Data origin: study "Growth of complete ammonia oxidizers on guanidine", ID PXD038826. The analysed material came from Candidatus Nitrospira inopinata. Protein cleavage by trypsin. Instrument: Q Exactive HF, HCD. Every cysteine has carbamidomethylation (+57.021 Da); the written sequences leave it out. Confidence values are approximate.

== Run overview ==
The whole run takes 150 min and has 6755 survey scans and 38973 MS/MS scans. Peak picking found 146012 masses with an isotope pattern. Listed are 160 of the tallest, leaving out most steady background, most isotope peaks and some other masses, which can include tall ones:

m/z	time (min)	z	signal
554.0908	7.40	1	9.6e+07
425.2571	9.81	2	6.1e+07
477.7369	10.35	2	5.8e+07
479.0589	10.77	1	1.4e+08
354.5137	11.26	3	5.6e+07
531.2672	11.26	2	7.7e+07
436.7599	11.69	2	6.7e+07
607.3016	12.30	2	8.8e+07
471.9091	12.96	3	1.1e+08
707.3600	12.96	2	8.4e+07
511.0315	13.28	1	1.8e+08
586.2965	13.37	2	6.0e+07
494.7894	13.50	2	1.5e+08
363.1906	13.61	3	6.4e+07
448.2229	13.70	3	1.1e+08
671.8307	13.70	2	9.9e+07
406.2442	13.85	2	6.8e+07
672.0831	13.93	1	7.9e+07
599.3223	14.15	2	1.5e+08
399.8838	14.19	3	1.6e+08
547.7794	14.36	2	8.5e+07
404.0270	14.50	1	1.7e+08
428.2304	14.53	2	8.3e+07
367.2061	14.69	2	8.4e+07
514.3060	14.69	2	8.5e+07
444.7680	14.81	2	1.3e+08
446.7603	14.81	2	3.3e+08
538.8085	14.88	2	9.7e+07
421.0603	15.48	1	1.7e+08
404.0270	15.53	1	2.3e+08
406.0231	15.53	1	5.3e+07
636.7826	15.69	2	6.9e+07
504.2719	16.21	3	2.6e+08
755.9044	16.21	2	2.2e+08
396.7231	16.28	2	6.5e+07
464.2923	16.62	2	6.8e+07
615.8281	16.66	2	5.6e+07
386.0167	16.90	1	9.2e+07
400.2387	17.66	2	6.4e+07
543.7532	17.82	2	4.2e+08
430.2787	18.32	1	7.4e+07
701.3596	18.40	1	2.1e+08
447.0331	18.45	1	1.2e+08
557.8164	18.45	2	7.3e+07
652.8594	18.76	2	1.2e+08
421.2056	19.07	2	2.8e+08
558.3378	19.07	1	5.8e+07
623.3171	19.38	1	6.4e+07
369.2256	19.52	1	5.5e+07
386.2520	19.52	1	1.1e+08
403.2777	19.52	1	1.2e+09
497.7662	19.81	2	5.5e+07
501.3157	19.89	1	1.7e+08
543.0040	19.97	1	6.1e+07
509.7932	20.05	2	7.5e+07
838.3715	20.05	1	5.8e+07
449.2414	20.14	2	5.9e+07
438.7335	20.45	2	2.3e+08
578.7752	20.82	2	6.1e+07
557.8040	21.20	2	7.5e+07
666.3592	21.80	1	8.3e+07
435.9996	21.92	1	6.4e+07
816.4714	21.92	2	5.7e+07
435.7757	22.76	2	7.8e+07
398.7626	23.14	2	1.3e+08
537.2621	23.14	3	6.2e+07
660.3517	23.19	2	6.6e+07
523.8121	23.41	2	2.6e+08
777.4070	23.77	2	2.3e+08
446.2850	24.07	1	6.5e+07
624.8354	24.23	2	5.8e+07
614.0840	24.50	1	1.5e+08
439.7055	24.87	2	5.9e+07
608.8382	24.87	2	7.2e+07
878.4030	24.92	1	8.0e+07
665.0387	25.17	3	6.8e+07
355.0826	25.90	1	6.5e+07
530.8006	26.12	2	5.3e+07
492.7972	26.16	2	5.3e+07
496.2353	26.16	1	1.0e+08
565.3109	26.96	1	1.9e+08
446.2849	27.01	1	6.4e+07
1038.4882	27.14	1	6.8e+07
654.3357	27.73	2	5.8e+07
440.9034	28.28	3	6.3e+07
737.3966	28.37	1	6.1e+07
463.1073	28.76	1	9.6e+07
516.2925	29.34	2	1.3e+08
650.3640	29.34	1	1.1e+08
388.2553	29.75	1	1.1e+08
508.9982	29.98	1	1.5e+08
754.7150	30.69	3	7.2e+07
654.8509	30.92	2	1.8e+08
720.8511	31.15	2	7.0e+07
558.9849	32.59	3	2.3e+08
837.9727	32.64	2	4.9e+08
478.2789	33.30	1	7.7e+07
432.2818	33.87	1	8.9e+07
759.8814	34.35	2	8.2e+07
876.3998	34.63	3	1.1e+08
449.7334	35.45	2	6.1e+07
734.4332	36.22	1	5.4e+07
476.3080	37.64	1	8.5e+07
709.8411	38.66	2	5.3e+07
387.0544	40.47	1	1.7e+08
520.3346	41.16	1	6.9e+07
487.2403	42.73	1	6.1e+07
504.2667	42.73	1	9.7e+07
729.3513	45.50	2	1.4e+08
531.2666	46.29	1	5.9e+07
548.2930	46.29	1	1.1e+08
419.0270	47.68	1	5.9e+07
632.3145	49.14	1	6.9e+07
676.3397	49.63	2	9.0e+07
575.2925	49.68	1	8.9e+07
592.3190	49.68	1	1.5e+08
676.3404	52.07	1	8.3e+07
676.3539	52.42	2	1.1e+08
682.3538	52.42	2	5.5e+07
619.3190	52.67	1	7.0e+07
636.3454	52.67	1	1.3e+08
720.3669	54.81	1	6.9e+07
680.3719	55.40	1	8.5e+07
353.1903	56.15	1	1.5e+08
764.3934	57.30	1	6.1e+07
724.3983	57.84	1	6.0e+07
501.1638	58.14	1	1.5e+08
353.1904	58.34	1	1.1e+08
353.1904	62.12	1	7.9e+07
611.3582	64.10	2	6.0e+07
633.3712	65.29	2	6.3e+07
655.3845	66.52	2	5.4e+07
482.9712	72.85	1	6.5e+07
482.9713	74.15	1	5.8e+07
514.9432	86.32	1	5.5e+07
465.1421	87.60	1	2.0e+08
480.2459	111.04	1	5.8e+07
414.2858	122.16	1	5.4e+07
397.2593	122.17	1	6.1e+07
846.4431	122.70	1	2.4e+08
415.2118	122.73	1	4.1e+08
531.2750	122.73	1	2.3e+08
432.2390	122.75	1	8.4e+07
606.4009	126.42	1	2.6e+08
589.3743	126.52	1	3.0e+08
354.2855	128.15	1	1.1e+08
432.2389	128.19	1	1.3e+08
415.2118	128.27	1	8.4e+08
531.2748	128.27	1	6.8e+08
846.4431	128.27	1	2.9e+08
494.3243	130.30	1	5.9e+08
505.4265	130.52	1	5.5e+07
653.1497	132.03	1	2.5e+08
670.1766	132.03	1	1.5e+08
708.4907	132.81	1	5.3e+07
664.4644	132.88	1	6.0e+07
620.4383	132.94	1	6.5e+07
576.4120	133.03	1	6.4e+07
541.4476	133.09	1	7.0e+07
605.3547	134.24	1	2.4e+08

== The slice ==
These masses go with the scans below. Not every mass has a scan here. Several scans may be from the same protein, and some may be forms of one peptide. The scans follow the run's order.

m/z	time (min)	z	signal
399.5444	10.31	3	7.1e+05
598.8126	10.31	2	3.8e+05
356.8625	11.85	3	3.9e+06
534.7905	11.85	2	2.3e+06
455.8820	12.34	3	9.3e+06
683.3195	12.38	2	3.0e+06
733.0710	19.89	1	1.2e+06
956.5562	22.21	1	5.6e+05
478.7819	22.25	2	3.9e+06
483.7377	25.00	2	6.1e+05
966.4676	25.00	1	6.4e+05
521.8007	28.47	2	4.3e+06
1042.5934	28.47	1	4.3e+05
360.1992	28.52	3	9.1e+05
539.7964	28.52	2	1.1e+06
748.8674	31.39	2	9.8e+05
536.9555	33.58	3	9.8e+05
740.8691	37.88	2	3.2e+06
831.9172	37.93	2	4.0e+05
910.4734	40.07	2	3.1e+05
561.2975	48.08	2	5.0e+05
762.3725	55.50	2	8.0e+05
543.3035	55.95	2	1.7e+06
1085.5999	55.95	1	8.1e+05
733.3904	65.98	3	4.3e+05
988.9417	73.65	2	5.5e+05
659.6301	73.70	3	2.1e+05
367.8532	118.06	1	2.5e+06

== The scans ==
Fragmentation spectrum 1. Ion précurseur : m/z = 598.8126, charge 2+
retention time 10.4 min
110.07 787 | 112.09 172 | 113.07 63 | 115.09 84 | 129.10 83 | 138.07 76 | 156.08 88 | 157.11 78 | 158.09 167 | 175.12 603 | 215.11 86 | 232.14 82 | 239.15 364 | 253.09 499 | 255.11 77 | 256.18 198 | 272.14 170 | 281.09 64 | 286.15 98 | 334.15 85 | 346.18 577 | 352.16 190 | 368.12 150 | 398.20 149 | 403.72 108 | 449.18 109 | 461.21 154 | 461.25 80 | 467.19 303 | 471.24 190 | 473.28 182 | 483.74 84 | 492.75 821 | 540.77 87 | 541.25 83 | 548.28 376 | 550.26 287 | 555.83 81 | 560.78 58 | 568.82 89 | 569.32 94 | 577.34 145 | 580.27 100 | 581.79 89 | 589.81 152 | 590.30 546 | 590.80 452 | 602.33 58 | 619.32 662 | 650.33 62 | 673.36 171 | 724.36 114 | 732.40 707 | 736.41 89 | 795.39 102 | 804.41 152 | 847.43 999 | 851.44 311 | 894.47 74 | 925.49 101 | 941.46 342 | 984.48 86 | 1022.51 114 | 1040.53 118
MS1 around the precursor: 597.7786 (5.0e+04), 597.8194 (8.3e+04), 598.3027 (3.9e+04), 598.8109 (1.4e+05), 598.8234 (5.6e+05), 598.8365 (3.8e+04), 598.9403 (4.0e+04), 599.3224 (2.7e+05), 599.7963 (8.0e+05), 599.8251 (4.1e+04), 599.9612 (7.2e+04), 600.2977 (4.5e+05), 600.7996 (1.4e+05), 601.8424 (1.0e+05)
Assignments:
* 175.12 = y(1)
* 346.18 = y(3)
* 461.21 = y(4)
* 925.49 = y(8)
* 272.14 = b(2)
* 736.41 = b(6)
* 851.44 = b(7)
* 1022.51 = b(9)
* 157.11 = y(1)-H2O
* 158.09 = y(1)-NH3
* 255.11 = b(2)-NH3
* 589.81 = precursor-H2O++
* 590.30 = precursor-NH3++
* 110.07 = imm. H
* 112.09 = imm. R-NH3
Suggested sequence: RDHTIIN[Deamidated]GNR
Estimated confidence: 99%
Lower-ranked matches: none found
From: Signal recognition particle protein (ffh, A0A0S4KVT3, Candidatus Nitrospira)

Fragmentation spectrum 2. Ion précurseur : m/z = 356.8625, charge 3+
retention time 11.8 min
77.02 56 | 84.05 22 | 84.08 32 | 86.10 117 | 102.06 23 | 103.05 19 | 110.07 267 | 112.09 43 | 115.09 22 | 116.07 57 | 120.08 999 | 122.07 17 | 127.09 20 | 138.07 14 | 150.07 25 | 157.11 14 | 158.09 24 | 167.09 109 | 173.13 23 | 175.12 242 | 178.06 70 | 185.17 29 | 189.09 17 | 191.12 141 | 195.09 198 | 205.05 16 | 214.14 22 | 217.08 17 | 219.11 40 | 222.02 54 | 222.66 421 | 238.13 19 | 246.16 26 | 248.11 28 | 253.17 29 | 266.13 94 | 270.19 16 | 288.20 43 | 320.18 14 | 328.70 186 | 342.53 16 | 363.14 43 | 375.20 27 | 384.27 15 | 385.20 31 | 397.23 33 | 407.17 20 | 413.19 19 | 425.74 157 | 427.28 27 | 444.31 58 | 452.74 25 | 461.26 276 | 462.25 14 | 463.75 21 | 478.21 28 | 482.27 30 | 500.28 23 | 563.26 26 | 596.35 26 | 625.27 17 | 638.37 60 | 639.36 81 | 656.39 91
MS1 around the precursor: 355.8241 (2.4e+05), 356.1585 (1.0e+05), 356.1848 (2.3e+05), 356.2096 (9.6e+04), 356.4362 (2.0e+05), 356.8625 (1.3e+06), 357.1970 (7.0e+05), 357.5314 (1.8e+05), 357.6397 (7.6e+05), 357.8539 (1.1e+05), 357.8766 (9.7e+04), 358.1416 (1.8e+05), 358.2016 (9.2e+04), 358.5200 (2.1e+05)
Assignments:
* 175.12 = y(1)
* 444.31 = y(3)
* 222.66 = y(3)++
* 656.39 = y(5)
* 328.70 = y(5)++
* 397.23 = y(6)++
* 425.74 = y(7)++
* 461.26 = y(8)++
* 219.11 = b(2)
* 413.19 = b(4)
* 625.27 = b(6)
* 157.11 = y(1)-H2O
* 158.09 = y(1)-NH3
* 427.28 = y(3)-NH3
* 214.14 = y(3)-NH3++
* 638.37 = y(5)-H2O
* 639.36 = y(5)-NH3
* 320.18 = y(5)-NH3++
* 452.74 = y(8)-NH3++
* 191.12 = a(2)
* 385.20 = a(4)
* 167.09 = internal-GH-CO
* 195.09 = internal-GH
* 266.13 = internal-AGH
* 270.19 = internal-LR
* 407.17 = internal-GHPD
* 482.27 = internal-PDLR
* 86.10 = imm. L/I
* 110.07 = imm. H
* 112.09 = imm. R-NH3
* 120.08 = imm. F
Suggested sequence: FAGHPDLRR
Estimated confidence: 99%
Lower-ranked matches: none found
From: NADH-quinone oxidoreductase subunit C/D 2 (nuoC, A0A0S4KSU9, Candidatus Nitrospira)

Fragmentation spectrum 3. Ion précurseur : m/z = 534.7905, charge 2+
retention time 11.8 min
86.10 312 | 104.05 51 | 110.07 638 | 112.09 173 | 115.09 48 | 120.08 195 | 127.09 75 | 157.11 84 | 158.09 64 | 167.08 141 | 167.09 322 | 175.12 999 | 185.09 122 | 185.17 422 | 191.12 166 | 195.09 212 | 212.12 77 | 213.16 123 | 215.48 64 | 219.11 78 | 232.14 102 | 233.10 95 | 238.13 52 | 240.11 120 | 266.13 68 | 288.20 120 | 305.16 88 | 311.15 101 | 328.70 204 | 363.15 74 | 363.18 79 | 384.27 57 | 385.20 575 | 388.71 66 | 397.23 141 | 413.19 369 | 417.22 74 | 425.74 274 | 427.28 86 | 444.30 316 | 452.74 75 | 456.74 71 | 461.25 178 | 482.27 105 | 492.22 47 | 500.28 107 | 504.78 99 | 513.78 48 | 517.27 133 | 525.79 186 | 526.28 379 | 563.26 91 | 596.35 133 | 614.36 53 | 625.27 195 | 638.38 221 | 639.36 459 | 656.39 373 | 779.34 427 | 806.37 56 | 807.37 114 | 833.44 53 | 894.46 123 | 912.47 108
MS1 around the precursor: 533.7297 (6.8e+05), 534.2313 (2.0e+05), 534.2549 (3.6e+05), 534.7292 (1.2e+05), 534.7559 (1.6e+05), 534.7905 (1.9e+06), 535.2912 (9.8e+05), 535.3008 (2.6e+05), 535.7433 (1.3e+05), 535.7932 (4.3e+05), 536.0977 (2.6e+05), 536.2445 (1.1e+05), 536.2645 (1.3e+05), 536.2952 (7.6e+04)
Same neutral mass as scan 2, at another charge and at about the same time. Shared peaks include scan 2's b(6), y(1), y(3), y(5), y(5)++, y(6)++, y(7)++ and y(8)++.
Assignments:
* 175.12 = y(1)
* 444.30 = y(3)
* 656.39 = y(5)
* 328.70 = y(5)++
* 397.23 = y(6)++
* 425.74 = y(7)++
* 461.25 = y(8)++
* 219.11 = b(2)
* 413.19 = b(4)
* 625.27 = b(6)
* 894.46 = b(8)
* 157.11 = y(1)-H2O
* 158.09 = y(1)-NH3
* 427.28 = y(3)-NH3
* 638.38 = y(5)-H2O
* 639.36 = y(5)-NH3
* 388.71 = y(6)-NH3++
* 833.44 = y(7)-NH3
* 417.22 = y(7)-NH3++
* 452.74 = y(8)-NH3++
* 191.12 = a(2)
* 385.20 = a(4)
* 525.79 = precursor-H2O++
* 526.28 = precursor-NH3++
* 167.09 = internal-GH-CO
* 195.09 = internal-GH
* 266.13 = internal-AGH
* 363.18 = internal-AGHP
* 482.27 = internal-PDLR
* 86.10 = imm. L/I
* 110.07 = imm. H
* 112.09 = imm. R-NH3
* 120.08 = imm. F
Suggested sequence: FAGHPDLRR
Estimated confidence: 99%
Lower-ranked matches: none found
From: NADH-quinone oxidoreductase subunit C/D 2 (nuoC, A0A0S4KSU9, Candidatus Nitrospira)

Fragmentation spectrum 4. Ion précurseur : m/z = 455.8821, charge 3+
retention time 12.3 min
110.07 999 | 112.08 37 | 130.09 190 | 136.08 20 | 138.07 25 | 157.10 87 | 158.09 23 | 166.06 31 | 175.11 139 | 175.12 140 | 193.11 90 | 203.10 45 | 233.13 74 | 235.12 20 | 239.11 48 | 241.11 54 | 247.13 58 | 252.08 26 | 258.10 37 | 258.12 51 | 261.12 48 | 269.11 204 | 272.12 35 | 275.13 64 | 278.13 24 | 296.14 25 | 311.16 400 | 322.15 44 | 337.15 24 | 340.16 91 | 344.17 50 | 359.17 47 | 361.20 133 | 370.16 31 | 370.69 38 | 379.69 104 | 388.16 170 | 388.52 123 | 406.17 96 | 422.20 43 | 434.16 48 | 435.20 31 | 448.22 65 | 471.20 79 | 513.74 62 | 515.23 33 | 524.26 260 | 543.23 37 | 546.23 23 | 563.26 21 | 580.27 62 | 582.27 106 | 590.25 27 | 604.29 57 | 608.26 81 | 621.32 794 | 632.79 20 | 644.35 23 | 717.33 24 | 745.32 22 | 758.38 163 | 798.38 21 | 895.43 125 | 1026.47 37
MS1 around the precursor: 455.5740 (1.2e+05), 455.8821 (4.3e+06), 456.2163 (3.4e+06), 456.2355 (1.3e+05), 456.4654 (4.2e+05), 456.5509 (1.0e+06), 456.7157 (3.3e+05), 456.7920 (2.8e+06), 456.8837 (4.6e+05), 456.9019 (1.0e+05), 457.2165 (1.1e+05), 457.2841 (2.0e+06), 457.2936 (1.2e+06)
Assignments:
* 175.12 = y(1)
* 361.20 = y(2)
* 524.26 = y(3)
* 621.32 = y(4)
* 311.16 = y(4)++
* 758.38 = y(5)
* 379.69 = y(5)++
* 895.43 = y(6)
* 448.22 = y(6)++
* 1026.47 = y(7)
* 513.74 = y(7)++
* 582.27 = y(8)++
* 388.52 = y(8)+++
* 632.79 = y(9)++
* 422.20 = y(9)+++
* 203.10 = b(2)
* 340.16 = b(3)
* 471.20 = b(4)
* 608.26 = b(5)
* 745.32 = b(6)
* 158.09 = y(1)-NH3
* 344.17 = y(2)-NH3
* 604.29 = y(4)-NH3
* 322.15 = b(3)-H2O
* 590.25 = b(5)-H2O
* 175.11 = a(2)
* 580.27 = a(5)
* 717.33 = a(6)
* 233.13 = internal-PY-CO
* 235.12 = internal-HP
* 239.11 = internal-TH
* 241.11 = internal-HM-CO
* 247.13 = internal-HH-CO
* 261.12 = internal-PY
* 269.11 = internal-HM
* 275.13 = internal-HH
* 370.16 = internal-THM
* 406.17 = internal-HMH
* 543.23 = internal-HMHH
* 110.07 = imm. H
* 136.08 = imm. Y
Suggested sequence: TTHMHHPYWR
Estimated confidence: 99%
Lower-ranked matches: none found
From: Copper amine oxidase catalytic domain-containing protein (NITINOP_2912, A0A0S4KTX0, Candidatus Nitrospira)

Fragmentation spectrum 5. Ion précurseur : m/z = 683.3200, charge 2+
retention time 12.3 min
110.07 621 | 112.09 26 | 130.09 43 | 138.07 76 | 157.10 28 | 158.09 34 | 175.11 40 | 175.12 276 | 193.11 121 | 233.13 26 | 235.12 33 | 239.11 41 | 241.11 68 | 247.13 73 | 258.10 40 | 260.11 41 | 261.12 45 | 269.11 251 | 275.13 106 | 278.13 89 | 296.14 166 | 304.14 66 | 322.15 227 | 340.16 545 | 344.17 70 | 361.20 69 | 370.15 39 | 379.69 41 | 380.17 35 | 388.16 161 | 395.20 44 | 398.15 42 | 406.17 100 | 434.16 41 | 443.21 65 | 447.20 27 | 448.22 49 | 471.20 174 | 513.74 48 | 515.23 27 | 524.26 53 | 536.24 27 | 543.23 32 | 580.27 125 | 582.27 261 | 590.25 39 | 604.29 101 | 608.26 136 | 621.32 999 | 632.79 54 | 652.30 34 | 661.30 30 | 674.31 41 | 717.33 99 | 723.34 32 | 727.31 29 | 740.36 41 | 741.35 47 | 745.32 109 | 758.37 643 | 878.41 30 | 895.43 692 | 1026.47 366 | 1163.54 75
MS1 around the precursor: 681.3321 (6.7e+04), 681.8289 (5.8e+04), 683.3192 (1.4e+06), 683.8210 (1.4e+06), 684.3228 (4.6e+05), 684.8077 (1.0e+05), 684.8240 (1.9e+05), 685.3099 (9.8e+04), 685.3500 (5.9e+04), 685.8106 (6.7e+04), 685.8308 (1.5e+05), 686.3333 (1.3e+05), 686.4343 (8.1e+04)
The same neutral mass as scan 4, at another charge and at about the same time. Recurring here: that scan's y(5), y(5)++, y(6), y(6)++, y(7), y(7)++, y(8)++ and y(9)++.
Assignments:
* 175.12 = y(1)
* 361.20 = y(2)
* 524.26 = y(3)
* 621.32 = y(4)
* 758.37 = y(5)
* 379.69 = y(5)++
* 895.43 = y(6)
* 448.22 = y(6)++
* 1026.47 = y(7)
* 513.74 = y(7)++
* 1163.54 = y(8)
* 582.27 = y(8)++
* 632.79 = y(9)++
* 340.16 = b(3)
* 471.20 = b(4)
* 608.26 = b(5)
* 745.32 = b(6)
* 158.09 = y(1)-NH3
* 344.17 = y(2)-NH3
* 604.29 = y(4)-NH3
* 741.35 = y(5)-NH3
* 878.41 = y(6)-NH3
* 322.15 = b(3)-H2O
* 590.25 = b(5)-H2O
* 727.31 = b(6)-H2O
* 175.11 = a(2)
* 443.21 = a(4)
* 580.27 = a(5)
* 717.33 = a(6)
* 674.31 = precursor-H2O++
* 233.13 = internal-PY-CO
* 235.12 = internal-HP
* 239.11 = internal-TH
* 241.11 = internal-HM-CO
* 247.13 = internal-HH-CO
* 261.12 = internal-PY
* 269.11 = internal-HM
* 275.13 = internal-HH
* 370.15 = internal-THM
* 406.17 = internal-HMH
* 447.20 = internal-PYW
* 543.23 = internal-HMHH
* 110.07 = imm. H
* 112.09 = imm. R-NH3
Suggested sequence: TTHMHHPYWR
Estimated confidence: 99%
Lower-ranked matches: none found
From: Copper amine oxidase catalytic domain-containing protein (NITINOP_2912, A0A0S4KTX0, Candidatus Nitrospira)

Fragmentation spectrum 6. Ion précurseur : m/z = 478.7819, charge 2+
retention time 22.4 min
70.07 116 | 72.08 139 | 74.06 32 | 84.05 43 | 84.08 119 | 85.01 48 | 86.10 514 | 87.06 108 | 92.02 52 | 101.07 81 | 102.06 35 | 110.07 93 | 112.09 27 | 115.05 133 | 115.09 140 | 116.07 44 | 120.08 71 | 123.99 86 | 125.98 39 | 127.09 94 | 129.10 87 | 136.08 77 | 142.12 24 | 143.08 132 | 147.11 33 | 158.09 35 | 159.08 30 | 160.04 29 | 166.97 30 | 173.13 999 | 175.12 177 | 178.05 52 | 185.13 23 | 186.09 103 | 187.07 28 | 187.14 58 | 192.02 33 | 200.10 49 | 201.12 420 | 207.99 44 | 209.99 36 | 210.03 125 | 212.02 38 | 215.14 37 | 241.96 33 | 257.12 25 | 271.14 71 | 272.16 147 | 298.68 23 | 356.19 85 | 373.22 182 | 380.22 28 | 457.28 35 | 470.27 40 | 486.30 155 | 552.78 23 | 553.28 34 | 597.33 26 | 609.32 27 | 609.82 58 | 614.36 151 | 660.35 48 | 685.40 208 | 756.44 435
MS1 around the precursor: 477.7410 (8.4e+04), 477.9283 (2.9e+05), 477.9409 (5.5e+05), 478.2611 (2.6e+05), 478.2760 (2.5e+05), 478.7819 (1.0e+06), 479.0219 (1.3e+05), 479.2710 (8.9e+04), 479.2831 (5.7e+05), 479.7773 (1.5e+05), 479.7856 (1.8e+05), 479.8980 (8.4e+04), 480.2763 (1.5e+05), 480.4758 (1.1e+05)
Assignments:
* 175.12 = y(1)
* 373.22 = y(3)
* 486.30 = y(4)
* 614.36 = y(5)
* 685.40 = y(6)
* 756.44 = y(7)
* 201.12 = b(2)
* 272.16 = b(3)
* 158.09 = y(1)-NH3
* 356.19 = y(3)-NH3
* 597.33 = y(5)-NH3
* 298.68 = y(5)-H2O++
* 173.13 = a(2)
* 115.09 = internal-AA-CO
* 143.08 = internal-AA
* 185.13 = internal-LA
* 200.10 = internal-AQ
* 271.14 = internal-AAQ
* 70.07 = imm. P
* 74.06 = imm. T
* 84.05 = imm. Q-NH3
* 86.10 = imm. L/I
* 101.07 = imm. Q
* 112.09 = imm. R-NH3
Suggested sequence: SLAAQLPTR
Estimated confidence: 99%
Lower-ranked matches: none found
From: Uncharacterized protein (NITINOP_2215, A0A0S4KRW4, Candidatus Nitrospira)

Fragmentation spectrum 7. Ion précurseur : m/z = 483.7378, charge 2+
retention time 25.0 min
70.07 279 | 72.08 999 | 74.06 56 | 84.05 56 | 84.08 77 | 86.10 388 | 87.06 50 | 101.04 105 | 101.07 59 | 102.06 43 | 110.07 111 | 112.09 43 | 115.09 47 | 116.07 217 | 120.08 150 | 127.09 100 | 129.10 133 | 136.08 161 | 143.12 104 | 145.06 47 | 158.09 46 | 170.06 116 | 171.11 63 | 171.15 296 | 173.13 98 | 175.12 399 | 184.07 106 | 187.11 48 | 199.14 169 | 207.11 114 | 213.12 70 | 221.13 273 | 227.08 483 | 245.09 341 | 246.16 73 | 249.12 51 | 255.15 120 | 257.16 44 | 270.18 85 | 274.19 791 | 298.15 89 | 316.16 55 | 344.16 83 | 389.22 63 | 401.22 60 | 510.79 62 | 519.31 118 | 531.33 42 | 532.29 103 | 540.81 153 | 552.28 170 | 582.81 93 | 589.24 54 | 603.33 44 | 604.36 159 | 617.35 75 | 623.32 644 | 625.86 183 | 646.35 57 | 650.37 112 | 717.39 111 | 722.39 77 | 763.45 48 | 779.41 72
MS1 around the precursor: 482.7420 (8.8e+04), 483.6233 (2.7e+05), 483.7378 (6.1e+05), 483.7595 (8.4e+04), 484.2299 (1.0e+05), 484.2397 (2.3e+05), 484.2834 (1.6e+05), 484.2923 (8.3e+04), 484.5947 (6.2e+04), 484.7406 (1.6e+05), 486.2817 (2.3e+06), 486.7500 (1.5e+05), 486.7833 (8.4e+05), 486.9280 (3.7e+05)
Assignments:
* 175.12 = y(1)
* 274.19 = y(2)
* 389.22 = y(3)
* 552.28 = y(4)
* 623.32 = y(5)
* 722.39 = y(6)
* 779.41 = y(7)
* 101.04 = b(1)
* 245.09 = b(3)
* 344.16 = b(4)
* 158.09 = y(1)-NH3
* 257.16 = y(2)-NH3
* 170.06 = b(2)-H2O
* 227.08 = b(3)-H2O
* 316.16 = a(4)
* 143.12 = internal-VA-CO
* 145.06 = internal-SG
* 171.11 = internal-VA
* 72.08 = imm. V
* 112.09 = imm. R-NH3
* 136.08 = imm. Y
Suggested sequence: [Carbamyl]-GSGVAYDVR
Estimated confidence: 90%
Lower-ranked matches: none found
From: NADH-quinone oxidoreductase subunit C/D 2 (nuoC, A0A0S4KSU9, Candidatus Nitrospira)

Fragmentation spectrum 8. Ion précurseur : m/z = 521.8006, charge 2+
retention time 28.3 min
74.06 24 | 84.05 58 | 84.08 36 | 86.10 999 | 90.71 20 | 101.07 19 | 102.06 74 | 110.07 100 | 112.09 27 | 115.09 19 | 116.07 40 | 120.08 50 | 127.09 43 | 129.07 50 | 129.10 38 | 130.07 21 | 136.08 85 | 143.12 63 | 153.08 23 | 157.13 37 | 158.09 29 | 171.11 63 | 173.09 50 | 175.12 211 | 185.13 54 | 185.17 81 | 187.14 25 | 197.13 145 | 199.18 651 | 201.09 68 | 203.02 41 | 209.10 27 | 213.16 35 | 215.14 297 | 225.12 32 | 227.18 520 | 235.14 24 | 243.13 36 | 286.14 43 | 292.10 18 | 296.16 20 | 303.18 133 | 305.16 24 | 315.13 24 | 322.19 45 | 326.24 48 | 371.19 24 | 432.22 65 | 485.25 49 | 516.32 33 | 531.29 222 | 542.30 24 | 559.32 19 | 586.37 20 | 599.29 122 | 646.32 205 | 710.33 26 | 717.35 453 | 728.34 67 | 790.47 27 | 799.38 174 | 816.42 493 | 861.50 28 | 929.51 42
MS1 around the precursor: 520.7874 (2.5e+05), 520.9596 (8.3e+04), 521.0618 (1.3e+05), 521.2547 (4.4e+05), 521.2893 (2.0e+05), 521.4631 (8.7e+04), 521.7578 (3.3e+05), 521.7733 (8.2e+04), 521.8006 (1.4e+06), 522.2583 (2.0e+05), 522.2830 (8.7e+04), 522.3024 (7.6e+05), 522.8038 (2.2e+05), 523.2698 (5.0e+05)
Assignments:
* 175.12 = y(1)
* 303.18 = y(3)
* 432.22 = y(4)
* 531.29 = y(5)
* 646.32 = y(6)
* 717.35 = y(7)
* 816.42 = y(8)
* 929.51 = y(9)
* 227.18 = b(2)
* 326.24 = b(3)
* 158.09 = y(1)-NH3
* 199.18 = a(2)
* 101.07 = internal-GA-CO
* 129.07 = internal-GA
* 143.12 = internal-VA-CO
* 171.11 = internal-VA
* 185.17 = internal-LV-CO
* 213.16 = internal-LV
* 286.14 = internal-VAD
* 84.05 = imm. E-H2O
* 86.10 = imm. L/I
* 102.06 = imm. E
* 112.09 = imm. R-NH3
Suggested sequence: LLVADVEGAR
Estimated confidence: 99%
Lower-ranked matches: none found
From: ACT domain-containing protein (NITINOP_2055, A0A0S4KRD6, Candidatus Nitrospira)

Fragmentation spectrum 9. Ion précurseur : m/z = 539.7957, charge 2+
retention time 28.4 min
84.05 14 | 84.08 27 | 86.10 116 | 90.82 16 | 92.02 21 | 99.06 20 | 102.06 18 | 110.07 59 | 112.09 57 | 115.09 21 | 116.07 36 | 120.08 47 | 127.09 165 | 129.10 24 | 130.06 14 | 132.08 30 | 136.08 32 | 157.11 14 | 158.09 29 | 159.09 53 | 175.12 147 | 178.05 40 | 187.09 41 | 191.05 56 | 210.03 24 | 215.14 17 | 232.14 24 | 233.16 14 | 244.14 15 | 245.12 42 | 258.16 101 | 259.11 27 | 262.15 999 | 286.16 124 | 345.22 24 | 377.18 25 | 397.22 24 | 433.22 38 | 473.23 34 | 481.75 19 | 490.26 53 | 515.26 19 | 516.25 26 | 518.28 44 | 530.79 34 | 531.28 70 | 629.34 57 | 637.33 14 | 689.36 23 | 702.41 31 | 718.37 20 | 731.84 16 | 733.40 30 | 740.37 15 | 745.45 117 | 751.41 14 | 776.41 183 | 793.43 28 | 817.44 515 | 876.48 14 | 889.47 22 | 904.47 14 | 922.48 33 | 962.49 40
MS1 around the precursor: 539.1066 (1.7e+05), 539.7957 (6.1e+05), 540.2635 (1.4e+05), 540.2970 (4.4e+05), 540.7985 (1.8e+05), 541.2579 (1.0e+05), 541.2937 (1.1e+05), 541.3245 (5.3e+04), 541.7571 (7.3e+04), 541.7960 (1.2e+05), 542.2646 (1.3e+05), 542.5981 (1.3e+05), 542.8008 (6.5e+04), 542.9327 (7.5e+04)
Assignments:
* 175.12 = y(1)
* 262.15 = y(2)
* 377.18 = y(3)
* 793.43 = y(6)
* 397.22 = y(6)++
* 490.26 = y(7)++
* 286.16 = b(2)
* 433.22 = b(3)
* 702.41 = b(5)
* 817.44 = b(6)
* 904.47 = b(7)
* 157.11 = y(1)-H2O
* 158.09 = y(1)-NH3
* 244.14 = y(2)-H2O
* 245.12 = y(2)-NH3
* 516.25 = y(4)-NH3
* 629.34 = y(5)-NH3
* 776.41 = y(6)-NH3
* 962.49 = y(7)-NH3
* 481.75 = y(7)-NH3++
* 258.16 = a(2)
* 876.48 = a(7)
* 530.79 = precursor-H2O++
* 86.10 = imm. L/I
* 112.09 = imm. R-NH3
* 120.08 = imm. F
* 159.09 = imm. W
Suggested sequence: VWFIRDSR
Estimated confidence: 99%
Lower-ranked matches: none found
From: Copper amine oxidase catalytic domain-containing protein (NITINOP_2912, A0A0S4KTX0, Candidatus Nitrospira)

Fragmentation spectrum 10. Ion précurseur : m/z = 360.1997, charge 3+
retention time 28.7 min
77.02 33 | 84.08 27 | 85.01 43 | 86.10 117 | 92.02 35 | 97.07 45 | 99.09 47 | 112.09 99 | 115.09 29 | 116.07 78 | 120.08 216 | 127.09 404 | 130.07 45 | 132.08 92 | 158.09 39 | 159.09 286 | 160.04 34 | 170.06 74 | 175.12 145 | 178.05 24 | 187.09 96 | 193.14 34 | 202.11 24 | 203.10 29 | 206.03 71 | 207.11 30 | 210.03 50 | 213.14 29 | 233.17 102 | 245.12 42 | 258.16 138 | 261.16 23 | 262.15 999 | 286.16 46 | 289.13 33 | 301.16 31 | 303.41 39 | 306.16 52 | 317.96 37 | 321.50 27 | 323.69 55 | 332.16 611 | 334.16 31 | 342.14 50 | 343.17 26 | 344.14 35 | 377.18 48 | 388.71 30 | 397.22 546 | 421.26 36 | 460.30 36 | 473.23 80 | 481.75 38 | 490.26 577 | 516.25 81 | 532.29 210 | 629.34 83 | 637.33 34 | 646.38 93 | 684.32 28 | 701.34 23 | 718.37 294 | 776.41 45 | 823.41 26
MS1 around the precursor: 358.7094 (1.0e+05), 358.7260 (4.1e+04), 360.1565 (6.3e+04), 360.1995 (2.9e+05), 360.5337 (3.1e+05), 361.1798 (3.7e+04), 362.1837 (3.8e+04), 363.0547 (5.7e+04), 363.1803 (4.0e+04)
The same neutral mass as scan 9, at another charge and at about the same time. Shared peaks include that scan's b(2), y(1), y(2), y(3), y(6)++ and y(7)++.
Assignments:
* 175.12 = y(1)
* 262.15 = y(2)
* 377.18 = y(3)
* 323.69 = y(5)++
* 397.22 = y(6)++
* 490.26 = y(7)++
* 286.16 = b(2)
* 158.09 = y(1)-NH3
* 245.12 = y(2)-NH3
* 516.25 = y(4)-NH3
* 629.34 = y(5)-NH3
* 776.41 = y(6)-NH3
* 388.71 = y(6)-NH3++
* 481.75 = y(7)-NH3++
* 258.16 = a(2)
* 233.17 = internal-FI-CO
* 261.16 = internal-FI
* 306.16 = internal-WF-CO
* 334.16 = internal-WF
* 532.29 = internal-FIRD
* 86.10 = imm. L/I
* 112.09 = imm. R-NH3
* 120.08 = imm. F
* 159.09 = imm. W
Suggested sequence: VWFIRDSR
Estimated confidence: 99%
Lower-ranked matches: none found
From: Copper amine oxidase catalytic domain-containing protein (NITINOP_2912, A0A0S4KTX0, Candidatus Nitrospira)

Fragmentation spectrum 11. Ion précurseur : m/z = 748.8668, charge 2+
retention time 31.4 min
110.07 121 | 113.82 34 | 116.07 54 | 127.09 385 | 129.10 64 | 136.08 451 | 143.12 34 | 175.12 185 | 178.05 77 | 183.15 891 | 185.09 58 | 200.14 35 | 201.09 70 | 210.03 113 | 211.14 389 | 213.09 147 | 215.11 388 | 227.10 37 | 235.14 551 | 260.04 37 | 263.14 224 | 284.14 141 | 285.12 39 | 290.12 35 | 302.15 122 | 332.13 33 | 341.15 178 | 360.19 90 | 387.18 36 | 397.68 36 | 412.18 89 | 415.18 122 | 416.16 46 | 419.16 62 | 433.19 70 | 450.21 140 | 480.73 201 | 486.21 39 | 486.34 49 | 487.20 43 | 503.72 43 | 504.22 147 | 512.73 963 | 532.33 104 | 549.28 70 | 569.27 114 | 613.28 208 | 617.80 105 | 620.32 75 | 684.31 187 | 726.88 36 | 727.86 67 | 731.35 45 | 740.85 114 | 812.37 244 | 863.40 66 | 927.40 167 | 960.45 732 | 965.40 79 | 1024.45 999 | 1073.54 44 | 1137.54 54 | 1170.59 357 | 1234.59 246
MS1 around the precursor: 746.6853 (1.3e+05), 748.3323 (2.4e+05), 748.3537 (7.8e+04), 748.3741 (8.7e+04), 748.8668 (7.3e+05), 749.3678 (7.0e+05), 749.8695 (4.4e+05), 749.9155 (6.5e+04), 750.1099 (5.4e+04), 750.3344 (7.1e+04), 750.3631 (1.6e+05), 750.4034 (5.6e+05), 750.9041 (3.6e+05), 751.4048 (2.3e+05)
Assignments:
* 175.12 = y(1)
* 450.21 = y(4)
* 613.28 = y(5)
* 684.31 = y(6)
* 812.37 = y(7)
* 927.40 = y(8)
* 1024.45 = y(9)
* 512.73 = y(9)++
* 1137.54 = y(10)
* 569.27 = y(10)++
* 1234.59 = y(11)
* 617.80 = y(11)++
* 263.14 = b(2)
* 360.19 = b(3)
* 433.19 = y(4)-NH3
* 549.28 = y(5)-CH4SO
* 620.32 = y(6)-CH4SO
* 863.40 = y(8)-CH4SO
* 960.45 = y(9)-CH4SO
* 480.73 = y(9)-CH4SO++
* 503.72 = y(9)-H2O++
* 504.22 = y(9)-NH3++
* 1073.54 = y(10)-CH4SO
* 1170.59 = y(11)-CH4SO
* 235.14 = a(2)
* 183.15 = internal-PL-CO
* 185.09 = internal-PD-CO
* 211.14 = internal-PL
* 213.09 = internal-PD
* 341.15 = internal-PDQ
* 412.18 = internal-PDQA
* 136.08 = imm. Y
Suggested sequence: YVPLPDQAYGM[Oxidation]AR
Estimated confidence: 99%
Lower-ranked matches: none found
From: Phosphate-binding protein (NITINOP_1322, A0A0S4KSL8, Candidatus Nitrospira)

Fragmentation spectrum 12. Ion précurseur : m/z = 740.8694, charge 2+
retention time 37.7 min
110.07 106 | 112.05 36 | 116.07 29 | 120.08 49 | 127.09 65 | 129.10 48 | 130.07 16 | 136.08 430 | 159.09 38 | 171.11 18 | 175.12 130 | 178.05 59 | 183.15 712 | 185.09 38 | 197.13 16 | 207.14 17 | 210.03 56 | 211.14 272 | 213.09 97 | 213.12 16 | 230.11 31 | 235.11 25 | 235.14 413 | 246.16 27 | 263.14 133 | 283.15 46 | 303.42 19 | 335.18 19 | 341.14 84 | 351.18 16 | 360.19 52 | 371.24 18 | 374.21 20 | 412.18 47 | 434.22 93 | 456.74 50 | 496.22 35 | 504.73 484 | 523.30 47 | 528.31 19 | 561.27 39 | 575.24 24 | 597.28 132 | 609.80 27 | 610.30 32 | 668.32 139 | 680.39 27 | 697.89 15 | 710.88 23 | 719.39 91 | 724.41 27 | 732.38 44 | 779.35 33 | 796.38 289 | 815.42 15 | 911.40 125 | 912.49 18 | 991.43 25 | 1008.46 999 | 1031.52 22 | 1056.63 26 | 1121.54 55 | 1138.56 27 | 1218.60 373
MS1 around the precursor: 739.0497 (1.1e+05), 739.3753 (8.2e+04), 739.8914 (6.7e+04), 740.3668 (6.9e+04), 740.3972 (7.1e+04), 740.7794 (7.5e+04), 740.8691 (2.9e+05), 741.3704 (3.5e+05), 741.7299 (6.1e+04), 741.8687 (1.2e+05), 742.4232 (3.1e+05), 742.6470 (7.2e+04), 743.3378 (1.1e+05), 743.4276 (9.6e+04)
Against scan 11, this peptide measures about 15.99 Da lighter. Recurring here: that scan's b(2), b(3) and y(1). Shifted by that mass: that scan's y(4) to 434.22, y(5) to 597.28, y(6) to 668.32, y(7) to 796.38, y(8) to 911.40.
Assignments:
* 175.12 = y(1)
* 246.16 = y(2)
* 434.22 = y(4)
* 597.28 = y(5)
* 668.32 = y(6)
* 796.38 = y(7)
* 911.40 = y(8)
* 1008.46 = y(9)
* 504.73 = y(9)++
* 1121.54 = y(10)
* 561.27 = y(10)++
* 1218.60 = y(11)
* 609.80 = y(11)++
* 263.14 = b(2)
* 360.19 = b(3)
* 779.35 = y(7)-NH3
* 991.43 = y(9)-NH3
* 496.22 = y(9)-NH3++
* 235.14 = a(2)
* 183.15 = internal-PL-CO
* 185.09 = internal-PD-CO
* 197.13 = internal-VP
* 211.14 = internal-PL
* 213.09 = internal-PD
* 235.11 = internal-AY
* 341.14 = internal-PDQ
* 412.18 = internal-PDQA
* 575.24 = internal-PDQAY
* 136.08 = imm. Y
* 610.30 = y(11)++ isotope
Suggested sequence: YVPLPDQAYGMAR
Estimated confidence: 99%
Lower-ranked matches: none found
From: Phosphate-binding protein (NITINOP_1322, A0A0S4KSL8, Candidatus Nitrospira)

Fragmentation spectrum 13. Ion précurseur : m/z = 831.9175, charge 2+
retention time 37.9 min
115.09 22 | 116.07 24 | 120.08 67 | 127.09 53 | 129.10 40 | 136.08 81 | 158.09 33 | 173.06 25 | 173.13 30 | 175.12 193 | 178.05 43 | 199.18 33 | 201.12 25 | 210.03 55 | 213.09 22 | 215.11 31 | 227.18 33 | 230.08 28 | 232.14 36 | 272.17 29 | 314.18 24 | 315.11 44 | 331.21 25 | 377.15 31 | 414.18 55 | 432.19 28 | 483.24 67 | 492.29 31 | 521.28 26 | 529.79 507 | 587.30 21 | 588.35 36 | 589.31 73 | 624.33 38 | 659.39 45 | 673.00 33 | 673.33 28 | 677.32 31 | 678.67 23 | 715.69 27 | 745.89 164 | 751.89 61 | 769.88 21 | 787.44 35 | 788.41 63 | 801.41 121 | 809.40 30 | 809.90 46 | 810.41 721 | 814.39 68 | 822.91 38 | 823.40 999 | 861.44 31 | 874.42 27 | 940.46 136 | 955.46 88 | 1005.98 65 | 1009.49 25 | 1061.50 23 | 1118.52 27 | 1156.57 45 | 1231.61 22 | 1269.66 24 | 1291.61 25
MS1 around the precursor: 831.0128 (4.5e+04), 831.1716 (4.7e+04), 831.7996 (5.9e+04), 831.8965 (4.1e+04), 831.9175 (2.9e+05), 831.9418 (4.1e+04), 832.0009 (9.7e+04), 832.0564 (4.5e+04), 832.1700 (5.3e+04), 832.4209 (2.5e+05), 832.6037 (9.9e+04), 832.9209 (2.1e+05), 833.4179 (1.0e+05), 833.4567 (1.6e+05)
Assignments:
* 175.12 = y(1)
* 232.14 = y(2)
* 331.21 = y(3)
* 588.35 = y(6)
* 659.39 = y(7)
* 529.79 = y(10)++
* 587.30 = y(11)++
* 745.89 = y(14)++
* 173.06 = b(1)
* 230.08 = b(2)
* 377.15 = b(3)
* 158.09 = y(1)-NH3
* 215.11 = y(2)-NH3
* 314.18 = y(3)-NH3
* 521.28 = y(10)-NH3++
* 1156.57 = y(11)-NH3
* 1269.66 = y(12)-NH3
* 822.91 = precursor-H2O++
* 823.40 = precursor-NH3++
* 173.13 = internal-TV-CO
* 201.12 = internal-TV
* 120.08 = imm. F
Suggested sequence: [Carbamyl]-EGFLDNREAGTVVGR
Estimated confidence: 90%
Lower-ranked matches: none found
From: Uncharacterized protein (NITINOP_2215, A0A0S4KRW4, Candidatus Nitrospira)

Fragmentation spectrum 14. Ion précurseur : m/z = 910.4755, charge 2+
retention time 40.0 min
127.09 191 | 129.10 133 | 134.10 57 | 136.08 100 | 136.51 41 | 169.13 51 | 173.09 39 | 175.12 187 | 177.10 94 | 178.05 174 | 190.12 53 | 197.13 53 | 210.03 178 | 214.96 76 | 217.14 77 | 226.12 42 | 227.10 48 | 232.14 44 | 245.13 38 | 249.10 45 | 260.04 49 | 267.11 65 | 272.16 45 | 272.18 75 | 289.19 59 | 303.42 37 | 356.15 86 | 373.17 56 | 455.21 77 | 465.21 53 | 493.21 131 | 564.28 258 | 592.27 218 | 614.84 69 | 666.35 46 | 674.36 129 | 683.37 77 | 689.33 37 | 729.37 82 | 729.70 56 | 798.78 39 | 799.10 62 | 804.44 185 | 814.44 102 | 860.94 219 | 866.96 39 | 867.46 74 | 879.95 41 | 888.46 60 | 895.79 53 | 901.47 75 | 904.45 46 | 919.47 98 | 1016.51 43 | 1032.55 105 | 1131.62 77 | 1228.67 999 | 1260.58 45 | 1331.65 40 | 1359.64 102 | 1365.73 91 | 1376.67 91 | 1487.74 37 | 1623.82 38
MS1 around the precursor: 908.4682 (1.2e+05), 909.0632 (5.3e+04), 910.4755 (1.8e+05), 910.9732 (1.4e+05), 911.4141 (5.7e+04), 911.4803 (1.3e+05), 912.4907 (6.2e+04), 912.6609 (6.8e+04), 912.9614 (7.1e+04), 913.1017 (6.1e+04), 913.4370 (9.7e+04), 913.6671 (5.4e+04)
Assignments:
* 175.12 = y(1)
* 804.44 = y(7)
* 919.47 = y(8)
* 1032.55 = y(9)
* 1131.62 = y(10)
* 1228.67 = y(11)
* 614.84 = y(11)++
* 1365.73 = y(12)
* 683.37 = y(12)++
* 1623.82 = y(14)
* 860.94 = y(15)++
* 197.13 = b(2)
* 455.21 = b(4)
* 592.27 = b(5)
* 689.33 = b(6)
* 901.47 = b(8)
* 1016.51 = b(9)
* 674.36 = y(12)-H2O++
* 169.13 = a(2)
* 564.28 = a(5)
* 227.10 = internal-PE
* 249.10 = internal-EH-H2O
* 267.11 = internal-EH
* 356.15 = internal-PEE
* 493.21 = internal-PEEH
Suggested sequence: VPEEHPVIDSVTGVWR
Estimated confidence: 99%
Lower-ranked matches: none found
From: NADH-quinone oxidoreductase subunit C/D 2 (nuoC, A0A0S4KSU9, Candidatus Nitrospira)

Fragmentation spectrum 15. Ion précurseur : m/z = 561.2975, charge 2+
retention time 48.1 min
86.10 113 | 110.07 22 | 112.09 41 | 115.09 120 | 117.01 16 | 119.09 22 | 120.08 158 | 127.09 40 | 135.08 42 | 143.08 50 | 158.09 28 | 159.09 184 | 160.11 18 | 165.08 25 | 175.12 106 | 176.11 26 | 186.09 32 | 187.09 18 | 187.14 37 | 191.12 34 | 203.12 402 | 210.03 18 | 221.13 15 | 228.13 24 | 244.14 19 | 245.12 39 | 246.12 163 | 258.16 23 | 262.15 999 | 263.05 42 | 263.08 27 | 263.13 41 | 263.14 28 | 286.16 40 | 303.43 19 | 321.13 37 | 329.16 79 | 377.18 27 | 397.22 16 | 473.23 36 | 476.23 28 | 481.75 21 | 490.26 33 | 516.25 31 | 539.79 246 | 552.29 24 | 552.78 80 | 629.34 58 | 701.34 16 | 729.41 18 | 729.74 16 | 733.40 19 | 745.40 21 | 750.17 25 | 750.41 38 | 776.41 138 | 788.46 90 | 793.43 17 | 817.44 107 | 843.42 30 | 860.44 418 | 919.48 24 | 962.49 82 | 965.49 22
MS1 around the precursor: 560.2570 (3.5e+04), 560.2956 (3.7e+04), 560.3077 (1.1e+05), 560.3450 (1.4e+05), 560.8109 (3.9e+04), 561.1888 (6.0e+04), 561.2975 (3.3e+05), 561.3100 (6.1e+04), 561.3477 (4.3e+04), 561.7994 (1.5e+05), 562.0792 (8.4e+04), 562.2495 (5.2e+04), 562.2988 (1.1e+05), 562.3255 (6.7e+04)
Relative to scan 10, this peptide measures about 43.00 Da heavier. Shared peaks include that scan's y(1), y(2), y(3), y(6)++ and y(7)++. Moved by the same mass: that scan's b(2) to 329.16.
Assignments:
* 175.12 = y(1)
* 262.15 = y(2)
* 377.18 = y(3)
* 793.43 = y(6)
* 397.22 = y(6)++
* 490.26 = y(7)++
* 143.08 = b(1)
* 329.16 = b(2)
* 476.23 = b(3)
* 860.44 = b(6)
* 158.09 = y(1)-NH3
* 244.14 = y(2)-H2O
* 245.12 = y(2)-NH3
* 516.25 = y(4)-NH3
* 629.34 = y(5)-NH3
* 776.41 = y(6)-NH3
* 962.49 = y(7)-NH3
* 481.75 = y(7)-NH3++
* 843.42 = b(6)-NH3
* 115.09 = a(1)
* 552.29 = precursor-H2O++
* 552.78 = precursor-NH3++
* 86.10 = imm. L/I
* 112.09 = imm. R-NH3
* 120.08 = imm. F
* 159.09 = imm. W
Suggested sequence: [Carbamyl]-VWFIRDSR
Estimated confidence: 90%
Lower-ranked matches: none found
From: Copper amine oxidase catalytic domain-containing protein (NITINOP_2912, A0A0S4KTX0, Candidatus Nitrospira)

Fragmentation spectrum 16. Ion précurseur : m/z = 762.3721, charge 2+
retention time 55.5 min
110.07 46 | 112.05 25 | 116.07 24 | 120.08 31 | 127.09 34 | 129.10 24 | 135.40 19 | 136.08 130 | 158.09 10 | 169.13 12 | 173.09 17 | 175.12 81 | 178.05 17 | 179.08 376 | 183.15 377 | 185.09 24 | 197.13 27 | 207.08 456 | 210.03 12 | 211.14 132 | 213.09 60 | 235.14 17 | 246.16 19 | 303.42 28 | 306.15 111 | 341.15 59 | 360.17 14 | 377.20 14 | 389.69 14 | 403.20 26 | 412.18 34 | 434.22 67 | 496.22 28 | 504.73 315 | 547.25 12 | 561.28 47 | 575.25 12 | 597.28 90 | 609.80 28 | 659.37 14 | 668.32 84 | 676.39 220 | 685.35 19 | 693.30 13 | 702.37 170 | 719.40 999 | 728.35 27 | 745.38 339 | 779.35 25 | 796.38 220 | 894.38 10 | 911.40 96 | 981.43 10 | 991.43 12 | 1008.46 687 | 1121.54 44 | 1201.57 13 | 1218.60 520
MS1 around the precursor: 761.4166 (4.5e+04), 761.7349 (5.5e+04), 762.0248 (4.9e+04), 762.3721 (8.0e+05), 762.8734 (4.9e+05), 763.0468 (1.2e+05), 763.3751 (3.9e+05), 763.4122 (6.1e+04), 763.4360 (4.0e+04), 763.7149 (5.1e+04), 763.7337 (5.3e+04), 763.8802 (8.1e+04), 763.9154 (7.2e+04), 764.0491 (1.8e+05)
Compared with scan 12, this peptide measures about 43.01 Da heavier. The peaks in common include that scan's y(7), y(8), y(9), y(9)++, y(10), y(10)++, y(11) and y(11)++. Shifted by that mass: that scan's b(2) to 306.15, b(3) to 403.20.
Assignments:
* 175.12 = y(1)
* 246.16 = y(2)
* 377.20 = y(3)
* 434.22 = y(4)
* 597.28 = y(5)
* 668.32 = y(6)
* 796.38 = y(7)
* 911.40 = y(8)
* 1008.46 = y(9)
* 504.73 = y(9)++
* 1121.54 = y(10)
* 561.28 = y(10)++
* 1218.60 = y(11)
* 609.80 = y(11)++
* 207.08 = b(1)
* 306.15 = b(2)
* 403.20 = b(3)
* 158.09 = y(1)-NH3
* 360.17 = y(3)-NH3
* 779.35 = y(7)-NH3
* 894.38 = y(8)-NH3
* 991.43 = y(9)-NH3
* 496.22 = y(9)-NH3++
* 1201.57 = y(11)-NH3
* 179.08 = a(1)
* 169.13 = internal-VP-CO
* 183.15 = internal-PL-CO
* 185.09 = internal-PD-CO
* 197.13 = internal-VP
* 211.14 = internal-PL
* 213.09 = internal-PD
* 341.15 = internal-PDQ
* 412.18 = internal-PDQA
* 575.25 = internal-PDQAY
* 136.08 = imm. Y
Suggested sequence: [Carbamyl]-YVPLPDQAYGMAR
Estimated confidence: 90%
Lower-ranked matches: none found
From: Phosphate-binding protein (NITINOP_1322, A0A0S4KSL8, Candidatus Nitrospira)

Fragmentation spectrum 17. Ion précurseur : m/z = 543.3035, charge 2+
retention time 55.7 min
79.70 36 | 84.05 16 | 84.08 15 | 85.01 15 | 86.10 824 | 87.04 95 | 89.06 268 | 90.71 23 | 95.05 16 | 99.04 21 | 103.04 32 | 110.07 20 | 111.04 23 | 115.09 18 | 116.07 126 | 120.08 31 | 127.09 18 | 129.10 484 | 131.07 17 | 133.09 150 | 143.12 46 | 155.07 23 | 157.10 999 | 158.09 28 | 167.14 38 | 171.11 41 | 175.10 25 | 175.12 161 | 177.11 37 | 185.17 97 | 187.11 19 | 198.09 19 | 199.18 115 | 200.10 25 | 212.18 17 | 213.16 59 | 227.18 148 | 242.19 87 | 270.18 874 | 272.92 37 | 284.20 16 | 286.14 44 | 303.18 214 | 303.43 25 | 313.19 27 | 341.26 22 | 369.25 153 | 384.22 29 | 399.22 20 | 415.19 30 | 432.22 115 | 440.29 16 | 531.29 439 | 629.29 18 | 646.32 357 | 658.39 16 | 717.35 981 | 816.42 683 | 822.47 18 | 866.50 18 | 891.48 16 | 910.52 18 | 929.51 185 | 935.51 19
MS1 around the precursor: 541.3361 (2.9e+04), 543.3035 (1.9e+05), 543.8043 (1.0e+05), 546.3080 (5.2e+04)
Against scan 8, the neutral mass is about 43.01 Da heavier. The peaks in common include that scan's y(1), y(3), y(4), y(5), y(6), y(7), y(8) and y(9). Moved by the same mass: that scan's b(2) to 270.18, b(3) to 369.25.
Assignments:
* 175.12 = y(1)
* 303.18 = y(3)
* 432.22 = y(4)
* 531.29 = y(5)
* 646.32 = y(6)
* 717.35 = y(7)
* 816.42 = y(8)
* 929.51 = y(9)
* 157.10 = b(1)
* 270.18 = b(2)
* 369.25 = b(3)
* 440.29 = b(4)
* 158.09 = y(1)-NH3
* 415.19 = y(4)-NH3
* 629.29 = y(6)-NH3
* 129.10 = a(1)
* 242.19 = a(2)
* 341.26 = a(3)
* 143.12 = internal-VA-CO
* 171.11 = internal-VA
* 185.17 = internal-LV-CO
* 213.16 = internal-LV
* 284.20 = internal-LVA
* 286.14 = internal-VAD
* 399.22 = internal-LVAD
* 84.05 = imm. E-H2O
* 86.10 = imm. L/I
Suggested sequence: [Carbamyl]-LLVADVEGAR
Estimated confidence: 90%
Lower-ranked matches: none found
From: ACT domain-containing protein (NITINOP_2055, A0A0S4KRD6, Candidatus Nitrospira)

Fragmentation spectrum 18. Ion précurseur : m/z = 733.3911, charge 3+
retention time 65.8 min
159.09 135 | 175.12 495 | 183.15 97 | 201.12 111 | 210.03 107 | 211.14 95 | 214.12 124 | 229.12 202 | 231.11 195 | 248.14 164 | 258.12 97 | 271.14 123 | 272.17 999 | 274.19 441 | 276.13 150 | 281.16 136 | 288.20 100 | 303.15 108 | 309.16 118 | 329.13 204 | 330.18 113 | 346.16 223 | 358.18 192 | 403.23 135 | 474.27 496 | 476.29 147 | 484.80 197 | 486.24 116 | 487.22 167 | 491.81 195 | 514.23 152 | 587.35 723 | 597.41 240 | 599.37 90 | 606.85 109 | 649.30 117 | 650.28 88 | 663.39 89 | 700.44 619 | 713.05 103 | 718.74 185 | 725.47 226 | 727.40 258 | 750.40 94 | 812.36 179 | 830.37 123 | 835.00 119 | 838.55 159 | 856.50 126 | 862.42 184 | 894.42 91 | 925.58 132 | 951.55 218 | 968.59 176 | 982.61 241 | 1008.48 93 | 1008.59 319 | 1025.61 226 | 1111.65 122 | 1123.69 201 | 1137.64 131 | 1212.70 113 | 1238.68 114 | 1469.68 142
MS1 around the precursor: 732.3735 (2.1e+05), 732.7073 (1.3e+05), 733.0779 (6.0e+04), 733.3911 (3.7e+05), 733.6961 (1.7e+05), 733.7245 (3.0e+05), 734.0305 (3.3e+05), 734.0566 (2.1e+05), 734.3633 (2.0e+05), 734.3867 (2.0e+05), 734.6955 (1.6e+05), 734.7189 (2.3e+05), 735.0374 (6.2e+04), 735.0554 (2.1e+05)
Assignments: no assignments
Suggested sequence: none found

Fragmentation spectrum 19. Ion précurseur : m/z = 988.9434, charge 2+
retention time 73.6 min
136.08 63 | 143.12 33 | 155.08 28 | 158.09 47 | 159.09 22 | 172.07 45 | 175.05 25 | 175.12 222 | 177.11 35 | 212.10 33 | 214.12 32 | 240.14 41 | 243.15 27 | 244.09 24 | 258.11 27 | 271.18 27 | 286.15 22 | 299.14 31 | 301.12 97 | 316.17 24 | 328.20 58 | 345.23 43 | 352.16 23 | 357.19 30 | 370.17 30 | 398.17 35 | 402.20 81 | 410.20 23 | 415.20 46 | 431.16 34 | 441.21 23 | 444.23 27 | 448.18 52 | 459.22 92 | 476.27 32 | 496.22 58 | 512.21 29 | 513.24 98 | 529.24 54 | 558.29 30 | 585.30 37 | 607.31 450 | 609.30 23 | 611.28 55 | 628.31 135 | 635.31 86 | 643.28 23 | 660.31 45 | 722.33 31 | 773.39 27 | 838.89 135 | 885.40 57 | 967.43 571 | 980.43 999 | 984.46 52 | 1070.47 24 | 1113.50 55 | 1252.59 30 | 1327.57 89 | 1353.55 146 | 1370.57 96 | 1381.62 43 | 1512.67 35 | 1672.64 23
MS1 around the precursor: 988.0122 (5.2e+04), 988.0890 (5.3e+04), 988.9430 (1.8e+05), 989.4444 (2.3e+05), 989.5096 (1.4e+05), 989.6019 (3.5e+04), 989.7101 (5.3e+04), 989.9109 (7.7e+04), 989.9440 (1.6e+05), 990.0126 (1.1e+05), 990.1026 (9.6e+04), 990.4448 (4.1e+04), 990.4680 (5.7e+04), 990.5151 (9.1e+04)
Assignments:
* 175.12 = y(1)
* 345.23 = y(3)
* 476.27 = y(4)
* 607.31 = y(5)
* 722.33 = y(6)
* 885.40 = y(7)
* 984.46 = y(8)
* 1113.50 = y(9)
* 635.31 = y(10)++
* 838.89 = y(13)++
* 172.07 = b(2)
* 301.12 = b(3)
* 448.18 = b(4)
* 1370.57 = b(11)
* 158.09 = y(1)-NH3
* 271.18 = y(2)-NH3
* 328.20 = y(3)-NH3
* 967.43 = y(8)-NH3
* 1252.59 = y(10)-NH3
* 1381.62 = y(11)-NH3
* 1512.67 = y(12)-NH3
* 1353.55 = b(11)-NH3
* 1672.64 = b(14)-NH3
* 980.43 = precursor-NH3++
* 286.15 = internal-ER
* 415.20 = internal-ERE
* 136.08 = imm. Y
Suggested sequence: [Carbamyl]-GAEFMEREVYDMMGIR
Estimated confidence: 90%
Lower-ranked matches: none found
From: NADH-quinone oxidoreductase subunit C/D 2 (nuoC, A0A0S4KSU9, Candidatus Nitrospira)

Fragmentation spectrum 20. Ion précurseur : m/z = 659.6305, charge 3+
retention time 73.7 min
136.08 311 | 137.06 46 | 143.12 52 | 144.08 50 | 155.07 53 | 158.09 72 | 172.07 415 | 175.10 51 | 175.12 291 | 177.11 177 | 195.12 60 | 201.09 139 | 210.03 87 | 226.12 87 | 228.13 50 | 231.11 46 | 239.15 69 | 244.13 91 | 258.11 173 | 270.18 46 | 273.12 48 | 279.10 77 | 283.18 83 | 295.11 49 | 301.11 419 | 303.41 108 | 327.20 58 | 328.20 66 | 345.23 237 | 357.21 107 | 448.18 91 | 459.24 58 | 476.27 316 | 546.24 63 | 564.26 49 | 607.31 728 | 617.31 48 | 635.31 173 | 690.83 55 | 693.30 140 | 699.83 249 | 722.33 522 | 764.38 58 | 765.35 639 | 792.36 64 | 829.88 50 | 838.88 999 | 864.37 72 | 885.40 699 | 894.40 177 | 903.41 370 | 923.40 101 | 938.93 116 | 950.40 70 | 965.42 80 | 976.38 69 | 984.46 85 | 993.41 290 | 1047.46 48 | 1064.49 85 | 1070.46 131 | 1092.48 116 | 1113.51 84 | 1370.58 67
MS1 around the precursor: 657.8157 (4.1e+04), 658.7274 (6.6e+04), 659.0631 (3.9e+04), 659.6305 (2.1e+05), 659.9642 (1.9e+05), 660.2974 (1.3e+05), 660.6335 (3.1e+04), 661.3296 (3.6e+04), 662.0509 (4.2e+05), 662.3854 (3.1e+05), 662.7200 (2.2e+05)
Same neutral mass as scan 19, in a different charge state and at about the same time. The peaks in common include that scan's y(4), y(5), y(6), y(7), y(8), y(9), y(10)++ and y(13)++.
Assignments:
* 175.12 = y(1)
* 345.23 = y(3)
* 476.27 = y(4)
* 607.31 = y(5)
* 722.33 = y(6)
* 885.40 = y(7)
* 984.46 = y(8)
* 1113.51 = y(9)
* 635.31 = y(10)++
* 699.83 = y(11)++
* 765.35 = y(12)++
* 838.88 = y(13)++
* 903.41 = y(14)++
* 938.93 = y(15)++
* 172.07 = b(2)
* 301.11 = b(3)
* 448.18 = b(4)
* 864.37 = b(7)
* 993.41 = b(8)
* 1092.48 = b(9)
* 1370.58 = b(11)
* 158.09 = y(1)-NH3
* 328.20 = y(3)-NH3
* 459.24 = y(4)-NH3
* 690.83 = y(11)-H2O++
* 829.88 = y(13)-H2O++
* 894.40 = y(14)-H2O++
* 976.38 = b(8)-NH3
* 144.08 = a(2)
* 273.12 = a(3)
* 965.42 = a(8)
* 1064.49 = a(9)
* 201.09 = internal-AE
* 279.10 = internal-YD
* 546.24 = internal-MERE
* 564.26 = internal-FMER
* 136.08 = imm. Y
Suggested sequence: [Carbamyl]-GAEFMEREVYDMMGIR
Estimated confidence: 90%
Lower-ranked matches: none found
From: NADH-quinone oxidoreductase subunit C/D 2 (nuoC, A0A0S4KSU9, Candidatus Nitrospira)

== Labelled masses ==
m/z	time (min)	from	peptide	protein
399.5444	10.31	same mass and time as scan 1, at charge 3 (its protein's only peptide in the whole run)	RDHTIIN[Deamidated]GNR	ffh (rests on one peptide)
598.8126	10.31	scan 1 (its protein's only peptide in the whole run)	RDHTIIN[Deamidated]GNR	ffh (rests on one peptide)
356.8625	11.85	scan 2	FAGHPDLRR	nuoC
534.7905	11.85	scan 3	FAGHPDLRR	nuoC
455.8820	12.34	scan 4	TTHMHHPYWR	Copper amine oxidase catalytic domain-containing protein (A0A0S4KTX0)
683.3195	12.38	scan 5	TTHMHHPYWR	Copper amine oxidase catalytic domain-containing protein (A0A0S4KTX0)
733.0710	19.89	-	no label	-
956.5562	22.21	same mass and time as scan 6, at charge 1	SLAAQLPTR	Uncharacterized protein (A0A0S4KRW4)
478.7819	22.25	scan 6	SLAAQLPTR	Uncharacterized protein (A0A0S4KRW4)
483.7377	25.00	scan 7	[Carbamyl]-GSGVAYDVR	nuoC
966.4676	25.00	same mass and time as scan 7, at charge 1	[Carbamyl]-GSGVAYDVR	nuoC
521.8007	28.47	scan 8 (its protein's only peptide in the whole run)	LLVADVEGAR	ACT domain-containing protein (A0A0S4KRD6) (rests on one peptide)
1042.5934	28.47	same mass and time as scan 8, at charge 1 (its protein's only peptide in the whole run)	LLVADVEGAR	ACT domain-containing protein (A0A0S4KRD6) (rests on one peptide)
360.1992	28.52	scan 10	VWFIRDSR	Copper amine oxidase catalytic domain-containing protein (A0A0S4KTX0)
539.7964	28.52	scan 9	VWFIRDSR	Copper amine oxidase catalytic domain-containing protein (A0A0S4KTX0)
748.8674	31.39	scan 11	YVPLPDQAYGM[Oxidation]AR	Phosphate-binding protein (A0A0S4KSL8)
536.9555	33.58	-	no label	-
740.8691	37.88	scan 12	YVPLPDQAYGMAR	Phosphate-binding protein (A0A0S4KSL8)
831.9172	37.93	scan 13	[Carbamyl]-EGFLDNREAGTVVGR	Uncharacterized protein (A0A0S4KRW4)
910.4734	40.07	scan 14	VPEEHPVIDSVTGVWR	nuoC
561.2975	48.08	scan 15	[Carbamyl]-VWFIRDSR	Copper amine oxidase catalytic domain-containing protein (A0A0S4KTX0)
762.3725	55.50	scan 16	[Carbamyl]-YVPLPDQAYGMAR	Phosphate-binding protein (A0A0S4KSL8)
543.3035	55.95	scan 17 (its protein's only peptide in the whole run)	[Carbamyl]-LLVADVEGAR	ACT domain-containing protein (A0A0S4KRD6) (rests on one peptide)
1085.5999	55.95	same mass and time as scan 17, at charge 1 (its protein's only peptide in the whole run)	[Carbamyl]-LLVADVEGAR	ACT domain-containing protein (A0A0S4KRD6) (rests on one peptide)
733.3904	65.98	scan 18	no label	-
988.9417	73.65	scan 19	[Carbamyl]-GAEFMEREVYDMMGIR	nuoC
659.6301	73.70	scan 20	[Carbamyl]-GAEFMEREVYDMMGIR	nuoC
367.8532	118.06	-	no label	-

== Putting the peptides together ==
- Scans 2, 3, 7, 14, 19 and 20: 4 peptides of NADH-quinone oxidoreductase subunit C/D 2 (nuoC, A0A0S4KSU9, Candidatus Nitrospira). These scans cover residues 111-151 and 435-443 of its 603 residues.
- Scans 4, 5, 9, 10 and 15: 2 peptides of Copper amine oxidase catalytic domain-containing protein (NITINOP_2912, A0A0S4KTX0, Candidatus Nitrospira). These scans cover residues 166-175 and 222-229 of its 324 residues.
- Scans 6 and 13: 2 peptides of Uncharacterized protein (NITINOP_2215, A0A0S4KRW4, Candidatus Nitrospira). These scans cover residues 13-27 and 138-146 of its 157 residues.